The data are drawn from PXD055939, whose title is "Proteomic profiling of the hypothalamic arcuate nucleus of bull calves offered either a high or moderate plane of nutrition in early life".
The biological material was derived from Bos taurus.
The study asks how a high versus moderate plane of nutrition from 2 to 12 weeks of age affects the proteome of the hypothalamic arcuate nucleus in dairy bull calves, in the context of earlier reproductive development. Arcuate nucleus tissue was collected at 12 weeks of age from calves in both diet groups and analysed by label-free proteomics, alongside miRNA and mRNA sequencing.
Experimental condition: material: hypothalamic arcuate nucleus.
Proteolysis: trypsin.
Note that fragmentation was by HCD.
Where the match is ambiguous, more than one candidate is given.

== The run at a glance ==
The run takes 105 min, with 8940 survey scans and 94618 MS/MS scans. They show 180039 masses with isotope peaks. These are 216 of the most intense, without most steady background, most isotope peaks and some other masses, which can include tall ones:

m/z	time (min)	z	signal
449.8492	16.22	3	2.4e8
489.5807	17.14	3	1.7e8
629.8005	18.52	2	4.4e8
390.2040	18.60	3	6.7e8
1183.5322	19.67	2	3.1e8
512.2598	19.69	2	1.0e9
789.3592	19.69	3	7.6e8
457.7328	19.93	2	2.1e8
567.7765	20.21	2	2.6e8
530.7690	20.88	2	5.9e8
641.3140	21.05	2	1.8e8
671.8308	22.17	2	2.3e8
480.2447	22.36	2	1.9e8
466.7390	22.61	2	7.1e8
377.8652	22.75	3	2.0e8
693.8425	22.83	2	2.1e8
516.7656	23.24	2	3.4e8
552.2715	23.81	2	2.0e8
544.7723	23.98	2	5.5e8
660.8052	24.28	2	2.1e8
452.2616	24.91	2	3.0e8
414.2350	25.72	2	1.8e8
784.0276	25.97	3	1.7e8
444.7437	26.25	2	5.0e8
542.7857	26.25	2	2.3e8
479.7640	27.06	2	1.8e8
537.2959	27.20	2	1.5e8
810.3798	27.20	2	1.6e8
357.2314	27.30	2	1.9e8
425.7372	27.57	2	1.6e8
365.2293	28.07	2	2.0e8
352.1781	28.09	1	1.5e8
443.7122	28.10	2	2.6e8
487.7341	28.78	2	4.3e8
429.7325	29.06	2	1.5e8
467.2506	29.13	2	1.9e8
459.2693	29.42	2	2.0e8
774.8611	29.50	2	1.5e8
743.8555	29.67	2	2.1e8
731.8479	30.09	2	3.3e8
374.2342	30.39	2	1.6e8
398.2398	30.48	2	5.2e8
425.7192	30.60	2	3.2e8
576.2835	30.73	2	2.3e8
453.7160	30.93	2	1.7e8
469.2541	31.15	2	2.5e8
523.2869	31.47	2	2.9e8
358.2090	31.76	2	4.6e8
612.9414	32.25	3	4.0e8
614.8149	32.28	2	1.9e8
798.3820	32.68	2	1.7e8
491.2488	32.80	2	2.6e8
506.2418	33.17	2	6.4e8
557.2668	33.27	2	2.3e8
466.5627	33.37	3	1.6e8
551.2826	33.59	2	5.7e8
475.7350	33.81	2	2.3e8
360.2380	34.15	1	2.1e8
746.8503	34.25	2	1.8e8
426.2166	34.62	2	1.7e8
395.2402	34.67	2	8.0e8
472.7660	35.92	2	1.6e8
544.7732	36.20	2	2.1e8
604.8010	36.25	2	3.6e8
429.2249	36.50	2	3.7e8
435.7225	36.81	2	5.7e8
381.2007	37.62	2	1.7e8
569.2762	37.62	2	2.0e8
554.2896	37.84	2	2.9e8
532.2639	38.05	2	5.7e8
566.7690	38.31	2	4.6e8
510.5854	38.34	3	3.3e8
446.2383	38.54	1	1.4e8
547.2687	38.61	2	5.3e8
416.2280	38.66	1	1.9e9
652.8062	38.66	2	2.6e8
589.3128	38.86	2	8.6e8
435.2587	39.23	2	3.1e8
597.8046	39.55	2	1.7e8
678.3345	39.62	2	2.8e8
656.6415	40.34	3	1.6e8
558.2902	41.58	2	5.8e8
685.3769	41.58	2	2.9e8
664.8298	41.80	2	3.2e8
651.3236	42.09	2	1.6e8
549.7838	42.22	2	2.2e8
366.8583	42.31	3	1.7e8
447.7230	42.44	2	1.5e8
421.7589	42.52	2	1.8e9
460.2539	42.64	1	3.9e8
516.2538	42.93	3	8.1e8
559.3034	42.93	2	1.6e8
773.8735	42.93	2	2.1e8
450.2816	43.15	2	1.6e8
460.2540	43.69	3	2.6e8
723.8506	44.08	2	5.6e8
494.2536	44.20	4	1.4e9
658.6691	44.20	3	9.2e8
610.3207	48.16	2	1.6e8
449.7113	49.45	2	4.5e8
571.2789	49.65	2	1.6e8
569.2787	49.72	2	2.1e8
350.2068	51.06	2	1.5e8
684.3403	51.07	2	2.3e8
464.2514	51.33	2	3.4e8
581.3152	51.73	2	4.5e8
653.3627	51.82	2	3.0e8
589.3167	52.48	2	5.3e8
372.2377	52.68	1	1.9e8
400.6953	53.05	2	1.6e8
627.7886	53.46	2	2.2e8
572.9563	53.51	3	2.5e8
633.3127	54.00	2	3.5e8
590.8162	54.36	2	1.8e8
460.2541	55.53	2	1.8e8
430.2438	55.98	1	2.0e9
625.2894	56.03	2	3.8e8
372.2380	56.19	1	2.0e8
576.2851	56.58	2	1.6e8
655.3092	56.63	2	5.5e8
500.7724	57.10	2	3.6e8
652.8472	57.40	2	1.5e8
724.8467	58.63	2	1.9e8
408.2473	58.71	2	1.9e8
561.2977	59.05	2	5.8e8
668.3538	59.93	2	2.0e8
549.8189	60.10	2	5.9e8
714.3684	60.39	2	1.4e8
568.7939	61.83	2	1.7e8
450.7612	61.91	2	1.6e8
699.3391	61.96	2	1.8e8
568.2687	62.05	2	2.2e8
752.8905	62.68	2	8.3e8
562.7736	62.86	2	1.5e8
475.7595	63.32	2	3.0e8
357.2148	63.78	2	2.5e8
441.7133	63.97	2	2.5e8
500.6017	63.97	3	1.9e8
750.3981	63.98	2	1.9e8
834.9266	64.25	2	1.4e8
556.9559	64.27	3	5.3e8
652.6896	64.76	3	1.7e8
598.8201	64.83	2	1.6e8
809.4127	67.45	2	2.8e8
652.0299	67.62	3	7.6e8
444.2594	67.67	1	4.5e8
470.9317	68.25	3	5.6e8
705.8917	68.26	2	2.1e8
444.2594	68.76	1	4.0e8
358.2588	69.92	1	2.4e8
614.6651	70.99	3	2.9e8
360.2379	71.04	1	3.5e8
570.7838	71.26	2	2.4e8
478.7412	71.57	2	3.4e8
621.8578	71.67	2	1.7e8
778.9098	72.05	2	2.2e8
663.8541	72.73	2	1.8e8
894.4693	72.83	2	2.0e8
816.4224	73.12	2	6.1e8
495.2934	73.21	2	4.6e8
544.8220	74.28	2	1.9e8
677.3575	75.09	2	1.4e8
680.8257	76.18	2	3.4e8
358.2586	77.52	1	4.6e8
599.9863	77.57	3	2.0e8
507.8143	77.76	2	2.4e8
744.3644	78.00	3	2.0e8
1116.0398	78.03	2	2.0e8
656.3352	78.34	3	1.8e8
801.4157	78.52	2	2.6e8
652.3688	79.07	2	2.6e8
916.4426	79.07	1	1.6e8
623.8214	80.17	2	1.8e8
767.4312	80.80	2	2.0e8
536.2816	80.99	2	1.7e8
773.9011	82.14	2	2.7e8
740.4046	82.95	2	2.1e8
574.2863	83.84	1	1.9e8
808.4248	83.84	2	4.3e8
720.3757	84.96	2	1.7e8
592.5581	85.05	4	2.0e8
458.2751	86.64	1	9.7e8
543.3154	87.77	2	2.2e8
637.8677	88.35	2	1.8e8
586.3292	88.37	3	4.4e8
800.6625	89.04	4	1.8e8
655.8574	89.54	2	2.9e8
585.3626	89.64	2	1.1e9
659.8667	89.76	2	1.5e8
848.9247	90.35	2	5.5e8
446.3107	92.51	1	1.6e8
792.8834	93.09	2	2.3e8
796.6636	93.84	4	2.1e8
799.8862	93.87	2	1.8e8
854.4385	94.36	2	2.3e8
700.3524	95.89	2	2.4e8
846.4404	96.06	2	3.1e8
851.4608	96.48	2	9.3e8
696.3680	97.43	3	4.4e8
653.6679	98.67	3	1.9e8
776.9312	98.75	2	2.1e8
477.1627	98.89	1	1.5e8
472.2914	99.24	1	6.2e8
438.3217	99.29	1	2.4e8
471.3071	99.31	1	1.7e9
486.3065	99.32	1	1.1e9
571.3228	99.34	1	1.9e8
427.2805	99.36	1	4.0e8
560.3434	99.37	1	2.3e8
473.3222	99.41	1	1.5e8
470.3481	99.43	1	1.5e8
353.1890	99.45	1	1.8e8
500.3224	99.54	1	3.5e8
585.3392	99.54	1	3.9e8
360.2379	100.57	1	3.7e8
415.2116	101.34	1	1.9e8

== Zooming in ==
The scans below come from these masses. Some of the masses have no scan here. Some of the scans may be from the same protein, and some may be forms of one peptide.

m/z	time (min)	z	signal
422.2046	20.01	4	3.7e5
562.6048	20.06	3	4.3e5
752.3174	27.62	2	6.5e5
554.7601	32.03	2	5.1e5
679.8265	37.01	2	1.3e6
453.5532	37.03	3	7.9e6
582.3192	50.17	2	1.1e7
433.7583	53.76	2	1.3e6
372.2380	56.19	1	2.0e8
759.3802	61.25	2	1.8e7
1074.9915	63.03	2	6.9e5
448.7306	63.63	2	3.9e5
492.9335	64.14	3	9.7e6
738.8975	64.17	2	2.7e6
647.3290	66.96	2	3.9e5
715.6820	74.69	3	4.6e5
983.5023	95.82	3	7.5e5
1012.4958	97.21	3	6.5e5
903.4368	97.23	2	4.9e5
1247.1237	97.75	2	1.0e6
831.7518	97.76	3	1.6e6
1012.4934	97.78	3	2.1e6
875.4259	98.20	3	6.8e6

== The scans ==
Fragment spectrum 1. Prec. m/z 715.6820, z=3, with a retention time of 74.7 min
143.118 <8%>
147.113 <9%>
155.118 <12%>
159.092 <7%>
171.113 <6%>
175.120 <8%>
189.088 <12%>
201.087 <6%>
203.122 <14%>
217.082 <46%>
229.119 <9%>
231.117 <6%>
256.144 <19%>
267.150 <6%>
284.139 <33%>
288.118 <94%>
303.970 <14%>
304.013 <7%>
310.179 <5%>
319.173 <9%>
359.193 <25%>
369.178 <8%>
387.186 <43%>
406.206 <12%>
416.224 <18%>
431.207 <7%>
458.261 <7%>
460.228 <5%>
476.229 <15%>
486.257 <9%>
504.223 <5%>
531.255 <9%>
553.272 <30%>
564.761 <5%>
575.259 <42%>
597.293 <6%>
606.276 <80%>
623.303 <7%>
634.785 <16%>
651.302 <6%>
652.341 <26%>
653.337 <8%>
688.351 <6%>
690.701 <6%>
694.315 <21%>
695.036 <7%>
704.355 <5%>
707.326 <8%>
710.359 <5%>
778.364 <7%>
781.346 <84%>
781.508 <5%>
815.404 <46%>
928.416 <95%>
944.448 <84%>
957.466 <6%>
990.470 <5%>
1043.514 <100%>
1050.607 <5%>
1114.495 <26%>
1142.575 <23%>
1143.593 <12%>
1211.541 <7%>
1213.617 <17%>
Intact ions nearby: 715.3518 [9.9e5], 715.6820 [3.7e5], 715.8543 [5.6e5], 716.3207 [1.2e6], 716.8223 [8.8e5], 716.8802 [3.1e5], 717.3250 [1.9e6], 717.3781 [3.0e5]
Explained peaks: -
Match: unknown
Seems to contain ions of: SEAVVEYVFSGSR, charge 2, m/z 715.35; its peaks: 175.120 [y1], 217.082 [b2], 288.118 [b3], 319.173 [y3], 387.186 [b4], 406.206 [y4], 486.257 [b5], 553.272 [y5], 652.341 [y6], 778.364 [b7], 815.404 [y7], 944.448 [y8], 1043.514 [y9], 1213.617 [y11]

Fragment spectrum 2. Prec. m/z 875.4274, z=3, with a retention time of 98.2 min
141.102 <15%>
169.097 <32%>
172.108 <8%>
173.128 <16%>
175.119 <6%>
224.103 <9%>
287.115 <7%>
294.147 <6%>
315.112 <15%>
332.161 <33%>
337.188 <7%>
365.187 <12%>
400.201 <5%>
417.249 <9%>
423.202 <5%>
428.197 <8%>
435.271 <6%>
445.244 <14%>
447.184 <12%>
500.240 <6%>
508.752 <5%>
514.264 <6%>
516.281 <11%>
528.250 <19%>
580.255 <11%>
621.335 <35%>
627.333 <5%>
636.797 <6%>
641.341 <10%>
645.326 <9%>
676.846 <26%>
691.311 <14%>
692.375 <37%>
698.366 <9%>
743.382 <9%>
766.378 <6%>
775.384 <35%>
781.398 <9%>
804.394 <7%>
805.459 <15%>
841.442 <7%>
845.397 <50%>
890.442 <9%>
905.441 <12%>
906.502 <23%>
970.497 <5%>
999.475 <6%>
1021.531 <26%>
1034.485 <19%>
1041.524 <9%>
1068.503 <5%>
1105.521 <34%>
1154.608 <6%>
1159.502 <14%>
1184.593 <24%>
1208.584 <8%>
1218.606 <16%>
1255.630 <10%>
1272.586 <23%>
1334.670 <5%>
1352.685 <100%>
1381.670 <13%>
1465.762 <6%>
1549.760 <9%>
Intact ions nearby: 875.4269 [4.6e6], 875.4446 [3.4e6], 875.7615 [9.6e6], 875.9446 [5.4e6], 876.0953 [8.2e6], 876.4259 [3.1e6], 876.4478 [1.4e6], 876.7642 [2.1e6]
Explained peaks: 141.102 [internal-PA-CO], 169.097 [internal-PA], 175.119 [y1], 315.112 [internal-PGC(cam)], 332.161 [internal-PAY], 423.202 [b8++], 428.197 [internal-PGC(cam)L], 435.271 [y3], 445.244 [y8-NH3++], 447.184 [internal-PAYD], 500.240 [b10++], 580.255 [b11++], 621.335 [y5], 636.797 [b12++], 641.341 [b6], 676.846 [y12++], 692.375 [y6], 698.366 [b7], 781.398 [b8-CH4SO], 804.394 [y14-H2O++], 805.459 [y7], 845.397 [b8], 890.442 [y16++], 906.502 [y8], 999.475 [b10], 1021.531 [y9], 1159.502 [b11], 1184.593 [y10], 1208.584 [b12-CH4SO], 1255.630 [y11], 1272.586 [b12], 1334.670 [y12-H2O], 1352.685 [y12], 1465.762 [y13]
Match: GHGIYLGM(ox)PGC(cam)LPAYDTLAGEFIR, 0.99
From: Endoplasmic reticulum resident protein 29 (ERP29, P81623)

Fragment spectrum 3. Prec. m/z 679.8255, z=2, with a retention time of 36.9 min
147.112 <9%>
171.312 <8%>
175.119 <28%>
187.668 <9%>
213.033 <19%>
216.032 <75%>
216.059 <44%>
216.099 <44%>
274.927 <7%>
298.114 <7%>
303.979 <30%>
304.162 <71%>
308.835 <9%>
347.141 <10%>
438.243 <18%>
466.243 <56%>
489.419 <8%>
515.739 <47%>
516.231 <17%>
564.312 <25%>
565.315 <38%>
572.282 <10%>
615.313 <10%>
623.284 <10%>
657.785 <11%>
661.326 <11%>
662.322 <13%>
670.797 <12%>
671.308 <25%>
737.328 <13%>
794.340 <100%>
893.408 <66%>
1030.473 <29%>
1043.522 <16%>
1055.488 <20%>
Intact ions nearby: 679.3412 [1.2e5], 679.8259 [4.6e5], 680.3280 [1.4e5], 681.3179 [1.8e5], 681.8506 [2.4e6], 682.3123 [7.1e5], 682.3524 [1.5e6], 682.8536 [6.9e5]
Explained peaks: 175.119 [y1], 216.099 [b2], 304.162 [y2], 466.243 [b4], 515.739 [y9++], 565.315 [b5], 572.282 [y10++], 623.284 [y5], 671.308 [parent-NH3++], 737.328 [y6], 794.340 [y7], 893.408 [y8], 1030.473 [y9], 1055.488 [b10]
Match: TNLHVGNGFDER, 0.99
From: Succinate-semialdehyde dehydrogenase (ALDH5A1, A0AAA9TXM1)

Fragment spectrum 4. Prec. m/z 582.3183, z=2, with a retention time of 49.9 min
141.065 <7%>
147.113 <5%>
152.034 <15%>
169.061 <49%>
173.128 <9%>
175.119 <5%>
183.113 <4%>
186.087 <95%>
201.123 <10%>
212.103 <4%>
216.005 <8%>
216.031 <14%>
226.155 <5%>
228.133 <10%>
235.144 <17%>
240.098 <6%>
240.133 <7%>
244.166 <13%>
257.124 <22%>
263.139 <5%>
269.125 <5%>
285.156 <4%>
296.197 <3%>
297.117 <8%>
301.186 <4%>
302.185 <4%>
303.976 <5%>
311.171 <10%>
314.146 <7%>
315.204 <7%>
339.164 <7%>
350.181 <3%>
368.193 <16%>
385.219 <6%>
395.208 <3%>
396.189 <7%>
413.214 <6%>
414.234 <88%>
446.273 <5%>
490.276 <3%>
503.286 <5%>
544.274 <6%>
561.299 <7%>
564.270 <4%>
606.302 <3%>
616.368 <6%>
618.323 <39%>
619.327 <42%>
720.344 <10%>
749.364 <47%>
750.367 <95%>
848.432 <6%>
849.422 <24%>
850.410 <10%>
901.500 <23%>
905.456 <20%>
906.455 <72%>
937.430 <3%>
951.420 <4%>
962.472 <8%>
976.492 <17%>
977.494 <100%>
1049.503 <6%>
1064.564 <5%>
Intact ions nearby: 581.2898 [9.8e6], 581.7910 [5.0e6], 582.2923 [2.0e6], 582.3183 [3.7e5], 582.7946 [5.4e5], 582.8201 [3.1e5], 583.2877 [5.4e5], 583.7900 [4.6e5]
Explained peaks: 147.113 [y1], 201.123 [y2-NH3], 235.144 [a2], 263.139 [b2], 315.204 [y3], 414.234 [y8-NH3++], 503.286 [y5], 616.368 [y6], 901.500 [y9], 1064.564 [y10]
Match: VYGDIISTPAK, 0.90; alternatively VYGDIISTAPK, 0.05
These differ by one swap of neighbours.
From: Succinate-semialdehyde dehydrogenase (ALDH5A1, A0AAA9TXM1)
Another precursor seems to contribute: GQAGVM(ox)GFPGPK, charge 2, m/z 581.29; its peaks: 186.087 [b2], 244.166 [y2], 257.124 [b3], 301.186 [y3], 314.146 [b4], 413.214 [b5], 749.364 [y7], 848.432 [y8], 905.456 [y9], 976.492 [y10]

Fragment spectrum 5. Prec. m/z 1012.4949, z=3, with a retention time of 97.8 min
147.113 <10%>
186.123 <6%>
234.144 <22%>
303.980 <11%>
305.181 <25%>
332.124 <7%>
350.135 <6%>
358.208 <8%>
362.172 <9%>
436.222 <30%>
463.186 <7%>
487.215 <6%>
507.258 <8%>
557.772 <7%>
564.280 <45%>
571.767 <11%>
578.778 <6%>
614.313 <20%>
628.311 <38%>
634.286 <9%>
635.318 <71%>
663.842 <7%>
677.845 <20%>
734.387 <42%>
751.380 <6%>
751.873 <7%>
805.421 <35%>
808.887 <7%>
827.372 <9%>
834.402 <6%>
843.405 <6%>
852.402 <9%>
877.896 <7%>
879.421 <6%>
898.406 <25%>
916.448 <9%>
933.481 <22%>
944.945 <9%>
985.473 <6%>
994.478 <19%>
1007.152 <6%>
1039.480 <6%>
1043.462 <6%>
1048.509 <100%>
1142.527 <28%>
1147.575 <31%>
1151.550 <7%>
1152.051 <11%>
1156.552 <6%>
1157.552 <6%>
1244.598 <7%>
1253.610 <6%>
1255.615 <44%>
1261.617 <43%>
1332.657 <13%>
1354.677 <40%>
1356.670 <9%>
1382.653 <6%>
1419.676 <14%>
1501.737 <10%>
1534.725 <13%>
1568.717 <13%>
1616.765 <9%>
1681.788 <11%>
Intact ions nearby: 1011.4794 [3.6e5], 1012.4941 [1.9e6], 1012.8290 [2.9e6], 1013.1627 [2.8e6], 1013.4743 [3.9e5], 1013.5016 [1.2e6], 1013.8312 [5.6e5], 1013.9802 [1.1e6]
Explained peaks: 147.113 [y1], 234.144 [y2], 305.181 [y3], 332.124 [internal-FDS-H2O], 350.135 [internal-FDS], 362.172 [internal-VFD], 436.222 [y4], 463.186 [b4], 507.258 [y5], 564.280 [y6], 571.767 [b11++], 628.311 [b12++], 635.318 [y7], 677.845 [b13++], 734.387 [y8], 751.380 [b14++], 805.421 [y9], 808.887 [b15++], 827.372 [b8], 843.405 [b16-H2O++], 852.402 [b16++], 898.406 [b9], 916.448 [y10-NH3], 933.481 [y10], 944.945 [b18++], 985.473 [b19-H2O++], 994.478 [b19++], 1048.509 [y11], 1142.527 [b11], 1147.575 [y12], 1151.550 [b22++], 1152.051 [b22++ iso1], 1244.598 [y13-NH3], 1255.615 [b12], 1261.617 [y13], 1332.657 [y14], 1354.677 [b13], 1419.676 [y15], 1501.737 [b14], 1534.725 [y16], 1616.765 [b15], 1681.788 [y17]
Match: VSM(ox)ELGGHAPFIVFDSANVDQAVAGAMASK, 0.99
From: Succinate-semialdehyde dehydrogenase (ALDH5A1, A0AAA9TXM1)

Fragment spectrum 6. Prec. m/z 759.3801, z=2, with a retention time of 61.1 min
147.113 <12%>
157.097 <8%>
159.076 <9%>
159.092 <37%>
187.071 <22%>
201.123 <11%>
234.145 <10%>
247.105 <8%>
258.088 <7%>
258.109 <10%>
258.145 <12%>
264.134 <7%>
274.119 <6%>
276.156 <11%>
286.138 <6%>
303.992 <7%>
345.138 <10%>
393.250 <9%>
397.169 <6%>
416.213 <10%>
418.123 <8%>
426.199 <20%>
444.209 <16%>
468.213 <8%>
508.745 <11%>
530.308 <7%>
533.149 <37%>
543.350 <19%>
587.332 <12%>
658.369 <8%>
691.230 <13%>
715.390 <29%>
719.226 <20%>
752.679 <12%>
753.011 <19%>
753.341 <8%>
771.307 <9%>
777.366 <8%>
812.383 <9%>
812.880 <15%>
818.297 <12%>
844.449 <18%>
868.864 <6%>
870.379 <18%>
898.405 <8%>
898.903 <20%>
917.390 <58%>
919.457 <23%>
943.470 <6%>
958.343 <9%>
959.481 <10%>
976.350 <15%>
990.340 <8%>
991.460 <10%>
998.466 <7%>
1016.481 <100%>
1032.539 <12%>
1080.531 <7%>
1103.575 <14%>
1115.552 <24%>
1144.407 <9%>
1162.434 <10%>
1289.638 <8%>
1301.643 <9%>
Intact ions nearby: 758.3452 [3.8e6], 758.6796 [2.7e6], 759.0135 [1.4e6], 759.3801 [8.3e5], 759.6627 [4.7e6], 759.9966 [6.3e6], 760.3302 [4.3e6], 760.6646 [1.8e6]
Explained peaks: 147.113 [y1], 201.123 [a2], 234.145 [y2], 258.145 [a3], 286.138 [b3], 397.169 [b4-H2O], 468.213 [b5-H2O], 543.350 [y5], 919.457 [y8], 1032.539 [y9], 1103.575 [y10], 1289.638 [y12]
Match: EVGEALC(cam)TDPLVSK, 0.99
From: Succinate-semialdehyde dehydrogenase (ALDH5A1, A0AAA9TXM1)
Another precursor seems to contribute: VGTGEPC(cam)C(cam)DWVGDEGAGHFVK, charge 3, m/z 759.66; its peaks: 157.097 [b2], 393.250 [y3], 444.209 [b5], 530.308 [y4], 587.332 [y5], 658.369 [y6], 715.390 [y7], 976.350 [b9], 1016.481 [y10], 1115.552 [y11], 1162.434 [b10]

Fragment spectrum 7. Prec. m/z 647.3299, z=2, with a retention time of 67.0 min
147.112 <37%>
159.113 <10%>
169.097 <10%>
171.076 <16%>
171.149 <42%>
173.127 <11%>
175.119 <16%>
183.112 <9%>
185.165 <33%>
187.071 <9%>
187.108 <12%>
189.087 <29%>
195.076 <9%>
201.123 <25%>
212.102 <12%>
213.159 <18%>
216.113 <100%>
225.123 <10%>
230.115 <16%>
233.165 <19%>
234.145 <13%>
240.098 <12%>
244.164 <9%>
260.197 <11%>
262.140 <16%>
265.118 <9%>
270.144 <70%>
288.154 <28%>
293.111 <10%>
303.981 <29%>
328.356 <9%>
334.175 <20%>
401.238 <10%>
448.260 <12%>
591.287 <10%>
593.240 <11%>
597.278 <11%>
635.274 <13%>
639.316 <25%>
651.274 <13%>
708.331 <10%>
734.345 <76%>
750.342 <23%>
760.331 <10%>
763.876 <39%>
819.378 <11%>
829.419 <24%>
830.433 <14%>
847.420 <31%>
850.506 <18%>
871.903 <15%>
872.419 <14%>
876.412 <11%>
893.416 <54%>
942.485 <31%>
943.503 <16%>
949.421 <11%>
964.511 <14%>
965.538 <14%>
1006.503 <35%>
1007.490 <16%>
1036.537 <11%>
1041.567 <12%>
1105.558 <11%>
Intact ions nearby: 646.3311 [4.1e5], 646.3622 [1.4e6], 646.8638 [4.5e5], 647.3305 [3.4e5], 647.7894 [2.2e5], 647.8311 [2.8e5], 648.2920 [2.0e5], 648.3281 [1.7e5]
Explained peaks: 147.112 [y1], 171.076 [b2-H2O], 189.087 [b2], 262.140 [y2], 270.144 [b3-H2O], 288.154 [b3], 401.238 [b4], 708.331 [y5], 829.419 [y7-CH4SO], 893.416 [y7], 1006.503 [y8], 1041.567 [y9-CH4SO]
Match: STVINAM(ox)LWDK, 0.99
From: Mitofusin 2 (MFN2, A0AAF6DM48)

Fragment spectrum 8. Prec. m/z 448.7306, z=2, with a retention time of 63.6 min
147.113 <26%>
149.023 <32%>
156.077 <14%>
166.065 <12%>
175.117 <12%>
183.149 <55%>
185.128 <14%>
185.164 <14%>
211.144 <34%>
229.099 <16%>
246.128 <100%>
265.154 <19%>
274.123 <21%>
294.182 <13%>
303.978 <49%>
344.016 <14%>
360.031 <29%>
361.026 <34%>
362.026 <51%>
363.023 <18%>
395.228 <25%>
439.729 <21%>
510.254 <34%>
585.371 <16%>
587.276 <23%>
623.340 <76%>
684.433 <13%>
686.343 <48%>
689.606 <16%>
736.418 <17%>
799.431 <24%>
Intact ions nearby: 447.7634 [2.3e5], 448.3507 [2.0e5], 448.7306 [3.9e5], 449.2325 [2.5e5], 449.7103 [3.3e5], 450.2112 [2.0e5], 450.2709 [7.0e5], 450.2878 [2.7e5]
Explained peaks: 147.113 [y1], 246.128 [a2], 274.123 [b2], 294.182 [y2], 395.228 [y3], 439.729 [parent-H2O++], 510.254 [y4], 623.340 [y5], 736.418 [y6]
Match: C(cam)LLDTFK, 0.99
From: Integrin-linked kinase-associated serine/threonine phosphatase 2C (ILKAP, Q0IIF0)

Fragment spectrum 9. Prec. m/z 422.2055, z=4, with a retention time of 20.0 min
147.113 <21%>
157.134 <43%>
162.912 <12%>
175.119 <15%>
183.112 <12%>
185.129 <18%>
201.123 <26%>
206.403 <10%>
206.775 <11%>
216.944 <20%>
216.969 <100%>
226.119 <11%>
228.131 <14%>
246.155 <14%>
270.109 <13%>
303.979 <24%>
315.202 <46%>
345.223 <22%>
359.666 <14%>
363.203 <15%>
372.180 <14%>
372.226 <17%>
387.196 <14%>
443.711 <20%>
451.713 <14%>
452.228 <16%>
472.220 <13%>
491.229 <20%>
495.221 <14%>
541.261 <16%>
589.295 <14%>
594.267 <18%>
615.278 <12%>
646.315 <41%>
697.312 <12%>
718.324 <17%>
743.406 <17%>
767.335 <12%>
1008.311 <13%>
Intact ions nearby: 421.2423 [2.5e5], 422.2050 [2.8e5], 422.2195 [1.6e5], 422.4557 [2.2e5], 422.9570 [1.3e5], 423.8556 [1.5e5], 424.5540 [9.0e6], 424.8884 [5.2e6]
Explained peaks: 175.119 [y1], 226.119 [internal-PAG], 246.155 [y2], 270.109 [internal-PGD], 345.223 [y3], 359.666 [b7++], 443.711 [b9++], 472.220 [b10++], 495.221 [internal-PAGPGD], 589.295 [y5], 646.315 [y6], 718.324 [b7]
Match: HPSHSATPAGPGDEVAR, 0.99
From: Arfaptin-2 (ARFIP2, Q3ZCL5)

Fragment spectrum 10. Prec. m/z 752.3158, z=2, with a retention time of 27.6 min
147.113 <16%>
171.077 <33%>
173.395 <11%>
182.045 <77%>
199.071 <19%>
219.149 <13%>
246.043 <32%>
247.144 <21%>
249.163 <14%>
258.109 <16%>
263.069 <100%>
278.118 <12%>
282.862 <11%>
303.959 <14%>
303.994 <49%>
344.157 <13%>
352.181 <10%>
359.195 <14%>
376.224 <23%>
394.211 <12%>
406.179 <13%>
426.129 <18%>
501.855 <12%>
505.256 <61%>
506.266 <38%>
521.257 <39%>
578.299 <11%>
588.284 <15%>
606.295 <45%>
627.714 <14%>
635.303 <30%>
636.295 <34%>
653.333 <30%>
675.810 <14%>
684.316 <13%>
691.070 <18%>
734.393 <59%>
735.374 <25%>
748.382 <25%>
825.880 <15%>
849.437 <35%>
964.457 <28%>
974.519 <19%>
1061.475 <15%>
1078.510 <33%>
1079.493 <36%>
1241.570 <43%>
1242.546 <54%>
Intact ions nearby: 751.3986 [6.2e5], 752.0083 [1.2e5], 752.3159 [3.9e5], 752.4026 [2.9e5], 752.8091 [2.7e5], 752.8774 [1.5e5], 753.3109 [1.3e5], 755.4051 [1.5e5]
Explained peaks: 147.113 [y1], 199.071 [b2-CH4SO], 263.069 [b2], 359.195 [y3-H2O], 426.129 [b3], 521.257 [y5], 635.303 [y6], 748.382 [y7], 849.437 [y8], 964.457 [y9], 1061.475 [y10-NH3], 1078.510 [y10], 1241.570 [y11]
Match: DM(ox)YNDTLNGSTEK, 0.99
From: KH domain-containing RNA-binding protein QKI (QKI, Q5W9D7)

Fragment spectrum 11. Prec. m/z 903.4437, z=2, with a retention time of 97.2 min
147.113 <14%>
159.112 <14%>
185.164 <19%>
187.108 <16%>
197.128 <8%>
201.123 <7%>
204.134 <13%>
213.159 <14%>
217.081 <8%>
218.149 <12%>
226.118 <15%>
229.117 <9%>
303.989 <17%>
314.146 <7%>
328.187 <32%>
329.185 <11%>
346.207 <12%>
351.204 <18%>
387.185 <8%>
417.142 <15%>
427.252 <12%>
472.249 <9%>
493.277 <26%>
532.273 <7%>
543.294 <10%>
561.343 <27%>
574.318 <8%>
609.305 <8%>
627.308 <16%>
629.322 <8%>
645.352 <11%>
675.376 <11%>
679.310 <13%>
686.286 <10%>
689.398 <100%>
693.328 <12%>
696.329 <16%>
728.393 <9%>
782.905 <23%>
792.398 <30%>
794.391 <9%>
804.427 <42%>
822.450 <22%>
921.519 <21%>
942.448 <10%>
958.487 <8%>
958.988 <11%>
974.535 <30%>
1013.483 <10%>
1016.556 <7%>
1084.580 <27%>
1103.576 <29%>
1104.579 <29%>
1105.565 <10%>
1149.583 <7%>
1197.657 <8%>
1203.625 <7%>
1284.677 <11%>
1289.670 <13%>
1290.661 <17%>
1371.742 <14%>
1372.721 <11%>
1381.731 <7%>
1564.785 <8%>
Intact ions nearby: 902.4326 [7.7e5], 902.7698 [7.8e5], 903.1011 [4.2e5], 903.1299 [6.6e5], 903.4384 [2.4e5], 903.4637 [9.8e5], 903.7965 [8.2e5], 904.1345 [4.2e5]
Explained peaks: 147.113 [y1], 187.108 [y2-NH3], 204.134 [y2], 351.204 [y3], 417.142 [b4-H2O], 561.343 [y5], 675.376 [y6], 822.450 [y7], 921.519 [y8], 1084.580 [y9], 1197.657 [y10], 1284.677 [y11], 1371.742 [y12]
Match: ETGM(ox)SSLYVFNPIFGK, 0.99
From: ER membrane protein complex subunit 1 (EMC1, A0A3Q1M901)
Another precursor seems to contribute: VIDVFAM(ox)PQSGTGVSVEAVDPVFQAK, charge 3, m/z 903.13; its peaks: 213.159 [b2], 218.149 [y2], 328.187 [b3], 346.207 [y3], 427.252 [b4], 493.277 [y4], 689.398 [y6], 792.398 [b7], 804.427 [y7], 974.535 [y9], 1103.576 [y10], 1289.670 [y12]

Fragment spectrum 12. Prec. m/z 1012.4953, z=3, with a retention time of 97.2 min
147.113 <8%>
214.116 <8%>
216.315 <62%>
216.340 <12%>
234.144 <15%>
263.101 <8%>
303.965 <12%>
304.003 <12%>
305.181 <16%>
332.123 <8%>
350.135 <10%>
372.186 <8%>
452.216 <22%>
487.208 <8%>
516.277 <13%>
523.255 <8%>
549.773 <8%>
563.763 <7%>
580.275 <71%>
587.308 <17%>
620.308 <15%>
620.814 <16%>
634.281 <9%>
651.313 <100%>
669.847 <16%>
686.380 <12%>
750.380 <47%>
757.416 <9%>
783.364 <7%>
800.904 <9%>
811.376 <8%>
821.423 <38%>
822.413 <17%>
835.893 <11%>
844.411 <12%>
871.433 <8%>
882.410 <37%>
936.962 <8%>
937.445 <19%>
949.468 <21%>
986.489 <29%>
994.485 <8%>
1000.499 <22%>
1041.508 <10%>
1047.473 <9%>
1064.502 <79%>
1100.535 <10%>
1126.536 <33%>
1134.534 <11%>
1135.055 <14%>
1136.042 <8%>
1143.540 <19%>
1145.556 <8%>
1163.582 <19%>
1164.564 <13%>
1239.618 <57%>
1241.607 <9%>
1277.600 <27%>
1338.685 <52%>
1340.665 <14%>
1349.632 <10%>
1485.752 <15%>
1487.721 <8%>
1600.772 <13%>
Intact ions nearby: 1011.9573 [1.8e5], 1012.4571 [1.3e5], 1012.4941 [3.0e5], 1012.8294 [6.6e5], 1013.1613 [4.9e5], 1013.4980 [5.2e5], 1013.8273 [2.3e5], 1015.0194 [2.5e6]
The same precursor as scan 5. A modification may sit on another residue here, which would move the fragments between the two sites. Recurring here: scan 5's y1, y2 and y3.
Explained peaks: 147.113 [y1], 234.144 [y2], 263.101 [internal-FD], 305.181 [y3], 332.123 [internal-FDS-H2O], 350.135 [internal-FDS], 372.186 [internal-SANV], 452.216 [y4], 516.277 [y6-CH4SO], 523.255 [y5], 563.763 [b11++], 580.275 [y6], 620.308 [b12++], 620.814 [b12++ iso1], 634.281 [y7-NH3], 651.313 [y7], 669.847 [b13++], 686.380 [y8-CH4SO], 750.380 [y8], 757.416 [y9-CH4SO], 800.904 [b15++], 811.376 [b8], 821.423 [y9], 844.411 [b16++], 882.410 [b9], 936.962 [b18++], 949.468 [y10], 986.489 [b19++], 1000.499 [y11-CH4SO], 1047.473 [y11-NH3], 1064.502 [y11], 1126.536 [b11], 1134.534 [b22-H2O++], 1143.540 [b22++], 1145.556 [y12-H2O], 1163.582 [y12], 1239.618 [b12], 1277.600 [y13], 1338.685 [b13], 1485.752 [b14], 1600.772 [b15]
Match: VSMELGGHAPFIVFDSANVDQAVAGAM(ox)ASK, 0.99
From: Succinate-semialdehyde dehydrogenase (ALDH5A1, A0AAA9TXM1)

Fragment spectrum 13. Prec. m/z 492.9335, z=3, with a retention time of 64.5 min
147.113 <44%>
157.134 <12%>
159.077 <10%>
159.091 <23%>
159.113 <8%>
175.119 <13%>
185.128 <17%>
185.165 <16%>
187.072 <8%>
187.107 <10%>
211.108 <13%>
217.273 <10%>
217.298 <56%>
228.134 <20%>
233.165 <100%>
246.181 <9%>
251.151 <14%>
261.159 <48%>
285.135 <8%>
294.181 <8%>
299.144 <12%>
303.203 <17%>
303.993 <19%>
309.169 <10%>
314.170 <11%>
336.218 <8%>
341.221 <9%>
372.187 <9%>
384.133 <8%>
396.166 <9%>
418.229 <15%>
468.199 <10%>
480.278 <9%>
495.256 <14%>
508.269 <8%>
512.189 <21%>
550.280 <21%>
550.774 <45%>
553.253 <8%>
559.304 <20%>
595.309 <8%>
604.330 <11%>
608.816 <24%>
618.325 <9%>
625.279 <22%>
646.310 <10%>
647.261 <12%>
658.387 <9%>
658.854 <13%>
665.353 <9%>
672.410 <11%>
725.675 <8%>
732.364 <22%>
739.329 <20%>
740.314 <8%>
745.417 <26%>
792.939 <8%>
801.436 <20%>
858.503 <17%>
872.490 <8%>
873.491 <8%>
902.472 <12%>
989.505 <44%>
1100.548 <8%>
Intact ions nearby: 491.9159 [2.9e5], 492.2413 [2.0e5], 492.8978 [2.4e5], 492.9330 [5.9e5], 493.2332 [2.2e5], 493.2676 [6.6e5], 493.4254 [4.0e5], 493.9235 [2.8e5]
Explained peaks: 147.113 [y1], 228.134 [internal-VQ], 233.165 [a2], 246.181 [y2], 251.151 [internal-IH], 261.159 [b2], 372.187 [internal-VQSG], 480.278 [y4], 495.256 [y9++], 550.280 [y10-H2O++], 550.774 [y10-NH3++], 595.309 [y5], 608.816 [y11++], 665.353 [y12++], 732.364 [y6], 745.417 [b7], 902.472 [y8], 989.505 [y9], 1100.548 [y10-NH3]
Match: FLVQSGIHDSFVK, 0.99
From: Succinate-semialdehyde dehydrogenase (ALDH5A1, A0AAA9TXM1)

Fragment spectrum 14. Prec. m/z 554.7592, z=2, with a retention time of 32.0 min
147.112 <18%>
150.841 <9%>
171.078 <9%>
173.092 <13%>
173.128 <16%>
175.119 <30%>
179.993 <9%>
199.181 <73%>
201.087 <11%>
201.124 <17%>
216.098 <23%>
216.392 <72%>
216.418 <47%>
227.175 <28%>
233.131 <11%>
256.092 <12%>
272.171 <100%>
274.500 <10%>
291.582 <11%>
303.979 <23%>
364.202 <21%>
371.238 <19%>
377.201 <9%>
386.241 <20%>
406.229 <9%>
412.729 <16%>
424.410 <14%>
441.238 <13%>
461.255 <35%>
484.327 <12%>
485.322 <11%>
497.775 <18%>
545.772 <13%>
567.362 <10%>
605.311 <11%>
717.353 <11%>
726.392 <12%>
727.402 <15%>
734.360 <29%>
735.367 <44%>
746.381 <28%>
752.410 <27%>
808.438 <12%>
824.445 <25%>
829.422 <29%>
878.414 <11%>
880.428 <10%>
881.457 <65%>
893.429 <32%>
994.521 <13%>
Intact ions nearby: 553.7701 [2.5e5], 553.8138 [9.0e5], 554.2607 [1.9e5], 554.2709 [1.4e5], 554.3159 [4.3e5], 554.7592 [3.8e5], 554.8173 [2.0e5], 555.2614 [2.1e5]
Explained peaks: 175.119 [y1], 216.098 [b2], 272.171 [y2], 371.238 [y3], 484.327 [y4], 567.362 [y5-CH4SO], 746.381 [y6], 829.422 [y7-CH4SO], 893.429 [y7]
Match: SQM(ox)DM(ox)LVPR, 0.99
From: Mitofusin 2 (MFN2, A0AAF6DM48)

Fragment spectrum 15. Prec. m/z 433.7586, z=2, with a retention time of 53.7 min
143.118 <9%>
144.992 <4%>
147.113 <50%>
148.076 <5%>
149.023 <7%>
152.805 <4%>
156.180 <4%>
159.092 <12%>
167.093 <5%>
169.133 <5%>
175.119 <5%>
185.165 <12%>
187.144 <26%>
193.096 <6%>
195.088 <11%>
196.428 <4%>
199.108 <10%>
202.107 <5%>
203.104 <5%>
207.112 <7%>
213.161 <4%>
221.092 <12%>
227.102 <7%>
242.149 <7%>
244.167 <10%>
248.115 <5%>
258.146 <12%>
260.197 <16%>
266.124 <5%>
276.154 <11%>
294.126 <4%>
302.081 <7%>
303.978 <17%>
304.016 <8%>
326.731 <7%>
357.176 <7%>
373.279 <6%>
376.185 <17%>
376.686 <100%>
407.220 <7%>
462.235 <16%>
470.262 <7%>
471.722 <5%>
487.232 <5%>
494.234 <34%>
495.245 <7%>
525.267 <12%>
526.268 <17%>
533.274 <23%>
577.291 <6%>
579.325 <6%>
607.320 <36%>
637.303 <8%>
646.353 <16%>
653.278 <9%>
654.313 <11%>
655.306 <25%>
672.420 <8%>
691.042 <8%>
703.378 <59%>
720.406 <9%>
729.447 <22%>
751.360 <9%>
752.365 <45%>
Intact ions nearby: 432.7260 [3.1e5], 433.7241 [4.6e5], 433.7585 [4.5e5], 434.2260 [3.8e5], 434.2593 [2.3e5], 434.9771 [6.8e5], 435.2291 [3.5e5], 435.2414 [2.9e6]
Explained peaks: 147.113 [y1], 167.093 [a2], 195.088 [b2], 242.149 [internal-GAL], 248.115 [b3-H2O], 260.197 [y2], 266.124 [b3], 357.176 [internal-GALD], 373.279 [y3], 494.234 [b5], 579.325 [a6], 607.320 [b6], 672.420 [y6], 720.406 [b7], 729.447 [y7]
Match: HGALDLLK, 0.98
From: ER membrane protein complex subunit 1 (EMC1, A0A3Q1M901)

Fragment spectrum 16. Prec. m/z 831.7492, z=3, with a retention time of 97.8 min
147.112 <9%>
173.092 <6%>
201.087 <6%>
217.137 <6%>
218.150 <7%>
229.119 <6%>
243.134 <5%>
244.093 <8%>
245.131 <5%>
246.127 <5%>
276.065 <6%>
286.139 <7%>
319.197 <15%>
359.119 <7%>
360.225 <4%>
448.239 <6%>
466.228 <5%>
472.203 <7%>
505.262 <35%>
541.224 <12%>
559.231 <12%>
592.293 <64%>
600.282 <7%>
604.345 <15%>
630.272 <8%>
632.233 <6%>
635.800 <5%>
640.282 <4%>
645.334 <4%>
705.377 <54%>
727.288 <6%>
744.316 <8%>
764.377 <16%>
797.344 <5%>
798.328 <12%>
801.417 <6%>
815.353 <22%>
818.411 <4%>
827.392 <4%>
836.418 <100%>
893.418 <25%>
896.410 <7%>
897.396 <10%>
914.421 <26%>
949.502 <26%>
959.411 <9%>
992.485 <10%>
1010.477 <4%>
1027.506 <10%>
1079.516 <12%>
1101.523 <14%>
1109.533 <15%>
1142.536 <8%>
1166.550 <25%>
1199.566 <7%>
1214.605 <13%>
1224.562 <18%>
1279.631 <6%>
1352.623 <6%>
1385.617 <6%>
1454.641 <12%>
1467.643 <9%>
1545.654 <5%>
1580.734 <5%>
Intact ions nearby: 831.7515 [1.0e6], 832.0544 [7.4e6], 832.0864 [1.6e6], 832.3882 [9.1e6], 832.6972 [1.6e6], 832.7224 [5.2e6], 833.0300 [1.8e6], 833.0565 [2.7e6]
Explained peaks: 147.112 [y1], 243.134 [b2], 286.139 [internal-EVG], 360.225 [y4], 604.345 [y6], 764.377 [y7], 801.417 [b8], 893.418 [y8], 992.485 [y9], 1079.516 [y10], 1101.523 [b11], 1166.550 [y11], 1214.605 [b12], 1279.631 [y12]
Match: LEVGM(ox)VGVNEGLISSVEC(cam)PFGGVK, 0.99
From: Succinate-semialdehyde dehydrogenase (ALDH5A1, A0AAA9TXM1)
Another precursor seems to contribute: AEGSDVANAVLDGADC(cam)IMLSGETAK, charge 3, m/z 832.05; its peaks: 201.087 [b2], 218.150 [y2], 319.197 [y3], 448.239 [y4], 505.262 [y5], 559.231 [b6], 592.293 [y6], 630.272 [b7], 705.377 [y7], 744.316 [b8], 815.353 [b9], 836.418 [y8], 914.421 [b10], 949.502 [y9], 1027.506 [b11], 1109.533 [y10], 1142.536 [b12], 1224.562 [y11], 1352.623 [y13], 1385.617 [b15], 1467.643 [y14], 1545.654 [b16], 1580.734 [y15]

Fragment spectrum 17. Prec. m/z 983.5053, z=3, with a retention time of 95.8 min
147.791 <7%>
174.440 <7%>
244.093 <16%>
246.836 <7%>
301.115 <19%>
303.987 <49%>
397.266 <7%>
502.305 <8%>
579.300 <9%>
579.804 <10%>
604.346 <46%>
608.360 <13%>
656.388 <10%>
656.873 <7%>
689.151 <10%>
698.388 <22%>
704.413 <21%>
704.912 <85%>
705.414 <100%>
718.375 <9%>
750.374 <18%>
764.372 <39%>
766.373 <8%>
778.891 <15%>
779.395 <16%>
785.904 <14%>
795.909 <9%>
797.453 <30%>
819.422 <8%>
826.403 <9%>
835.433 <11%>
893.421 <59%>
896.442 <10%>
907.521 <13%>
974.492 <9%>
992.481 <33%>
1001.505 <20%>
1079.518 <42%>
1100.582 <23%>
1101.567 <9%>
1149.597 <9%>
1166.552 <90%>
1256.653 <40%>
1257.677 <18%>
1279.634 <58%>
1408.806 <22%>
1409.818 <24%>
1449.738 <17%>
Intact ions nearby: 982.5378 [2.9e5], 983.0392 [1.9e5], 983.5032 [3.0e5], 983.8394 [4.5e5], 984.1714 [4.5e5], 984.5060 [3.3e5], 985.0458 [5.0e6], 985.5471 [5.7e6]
Against scan 16, the neutral mass is about 455.27 Da heavier. Recurring here: scan 16's y6, y7, y8, y9, y10, y11 and y12. Moved by the same mass: scan 16's b2 to 698.388 (b6 here).
Explained peaks: 244.093 [internal-NE], 301.115 [internal-NEG], 579.300 [b11++], 579.804 [b11++ iso1], 604.346 [y6], 698.388 [b6], 750.374 [b14++], 764.372 [y7], 778.891 [b15++], 779.395 [b15++ iso1], 797.453 [b7], 835.433 [b16++], 893.421 [y8], 896.442 [y17++], 974.492 [y19++], 992.481 [y9], 1001.505 [b9], 1079.518 [y10], 1100.582 [b10], 1166.552 [y11], 1256.653 [b12], 1279.634 [y12], 1449.738 [y14]
Match: VAERLEVGM(ox)VGVNEGLISSVEC(cam)PFGGVK, 0.99
From: Succinate-semialdehyde dehydrogenase (ALDH5A1, A0AAA9TXM1)

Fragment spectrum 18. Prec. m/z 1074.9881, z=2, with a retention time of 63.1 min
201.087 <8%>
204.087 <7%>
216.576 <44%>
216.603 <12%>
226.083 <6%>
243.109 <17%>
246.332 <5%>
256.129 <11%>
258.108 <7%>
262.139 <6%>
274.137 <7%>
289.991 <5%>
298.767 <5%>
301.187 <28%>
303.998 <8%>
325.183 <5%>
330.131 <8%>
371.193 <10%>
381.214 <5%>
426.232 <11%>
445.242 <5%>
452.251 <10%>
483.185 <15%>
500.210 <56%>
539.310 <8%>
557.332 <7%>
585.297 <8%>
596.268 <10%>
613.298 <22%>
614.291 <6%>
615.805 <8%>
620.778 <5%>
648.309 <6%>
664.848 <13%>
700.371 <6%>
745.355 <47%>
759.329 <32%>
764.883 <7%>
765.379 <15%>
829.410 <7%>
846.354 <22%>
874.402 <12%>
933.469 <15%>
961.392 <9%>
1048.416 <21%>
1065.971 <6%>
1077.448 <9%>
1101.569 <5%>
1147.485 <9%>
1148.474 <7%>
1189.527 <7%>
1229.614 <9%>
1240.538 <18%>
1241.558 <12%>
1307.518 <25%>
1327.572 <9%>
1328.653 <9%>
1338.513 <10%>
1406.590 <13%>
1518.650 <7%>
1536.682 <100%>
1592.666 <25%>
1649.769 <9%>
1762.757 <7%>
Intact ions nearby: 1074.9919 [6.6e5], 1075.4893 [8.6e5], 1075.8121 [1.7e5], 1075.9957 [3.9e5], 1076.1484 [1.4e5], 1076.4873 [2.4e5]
Explained peaks: 226.083 [b2-NH3], 243.109 [b2], 371.193 [internal-QEI], 483.185 [b4-NH3], 500.210 [b4], 585.297 [a5], 596.268 [b5-NH3], 613.298 [b5], 648.309 [y6], 745.355 [y7], 874.402 [y8], 1065.971 [parent-H2O++], 1189.527 [y11], 1518.650 [y14-H2O], 1536.682 [y14], 1649.769 [y15]
Match: NQQEIPSYLSDEPPEGSMK, 0.90
From: Transmembrane protein 263 (TMEM263, Q3SYV1)

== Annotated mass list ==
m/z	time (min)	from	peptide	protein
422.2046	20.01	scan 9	HPSHSATPAGPGDEVAR	ARFIP2
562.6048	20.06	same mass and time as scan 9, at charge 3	HPSHSATPAGPGDEVAR	ARFIP2
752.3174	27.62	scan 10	DM(ox)YNDTLNGSTEK	QKI
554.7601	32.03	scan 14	SQM(ox)DM(ox)LVPR	MFN2
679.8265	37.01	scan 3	TNLHVGNGFDER	ALDH5A1
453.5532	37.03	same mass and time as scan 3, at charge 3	TNLHVGNGFDER	ALDH5A1
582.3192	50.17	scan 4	VYGDIISTPAK	ALDH5A1
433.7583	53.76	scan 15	HGALDLLK	EMC1
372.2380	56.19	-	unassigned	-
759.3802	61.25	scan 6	EVGEALC(cam)TDPLVSK	ALDH5A1
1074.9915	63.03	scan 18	NQQEIPSYLSDEPPEGSMK	TMEM263
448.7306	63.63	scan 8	C(cam)LLDTFK	ILKAP
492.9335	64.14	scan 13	FLVQSGIHDSFVK	ALDH5A1
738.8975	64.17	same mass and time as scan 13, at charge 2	FLVQSGIHDSFVK	ALDH5A1
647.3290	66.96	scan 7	STVINAM(ox)LWDK	MFN2
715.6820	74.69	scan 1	unassigned	-
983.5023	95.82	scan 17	VAERLEVGM(ox)VGVNEGLISSVEC(cam)PFGGVK	ALDH5A1
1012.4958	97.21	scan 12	VSMELGGHAPFIVFDSANVDQAVAGAM(ox)ASK	ALDH5A1
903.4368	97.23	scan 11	ETGM(ox)SSLYVFNPIFGK	EMC1
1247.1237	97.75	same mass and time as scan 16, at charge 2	LEVGM(ox)VGVNEGLISSVEC(cam)PFGGVK	ALDH5A1
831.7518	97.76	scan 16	LEVGM(ox)VGVNEGLISSVEC(cam)PFGGVK	ALDH5A1
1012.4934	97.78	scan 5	VSM(ox)ELGGHAPFIVFDSANVDQAVAGAMASK	ALDH5A1
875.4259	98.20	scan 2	GHGIYLGM(ox)PGC(cam)LPAYDTLAGEFIR	ERP29

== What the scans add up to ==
- Scans 3, 4, 5, 6, 12, 13, 16 and 17: 7 peptides of Succinate-semialdehyde dehydrogenase (ALDH5A1, A0AAA9TXM1). These scans cover residues 165-175, 257-270, 294-323, 337-349, 357-368 and 472-499 of its 526 residues.
- Scans 7 and 14: 2 peptides of Mitofusin 2 (MFN2, A0AAF6DM48). These scans cover residues 127-137 and 528-536 of its 774 residues.
- Scans 11 and 15: 2 peptides of ER membrane protein complex subunit 1 (EMC1, A0A3Q1M901). These scans cover residues 348-355 and 638-653 of its 1036 residues.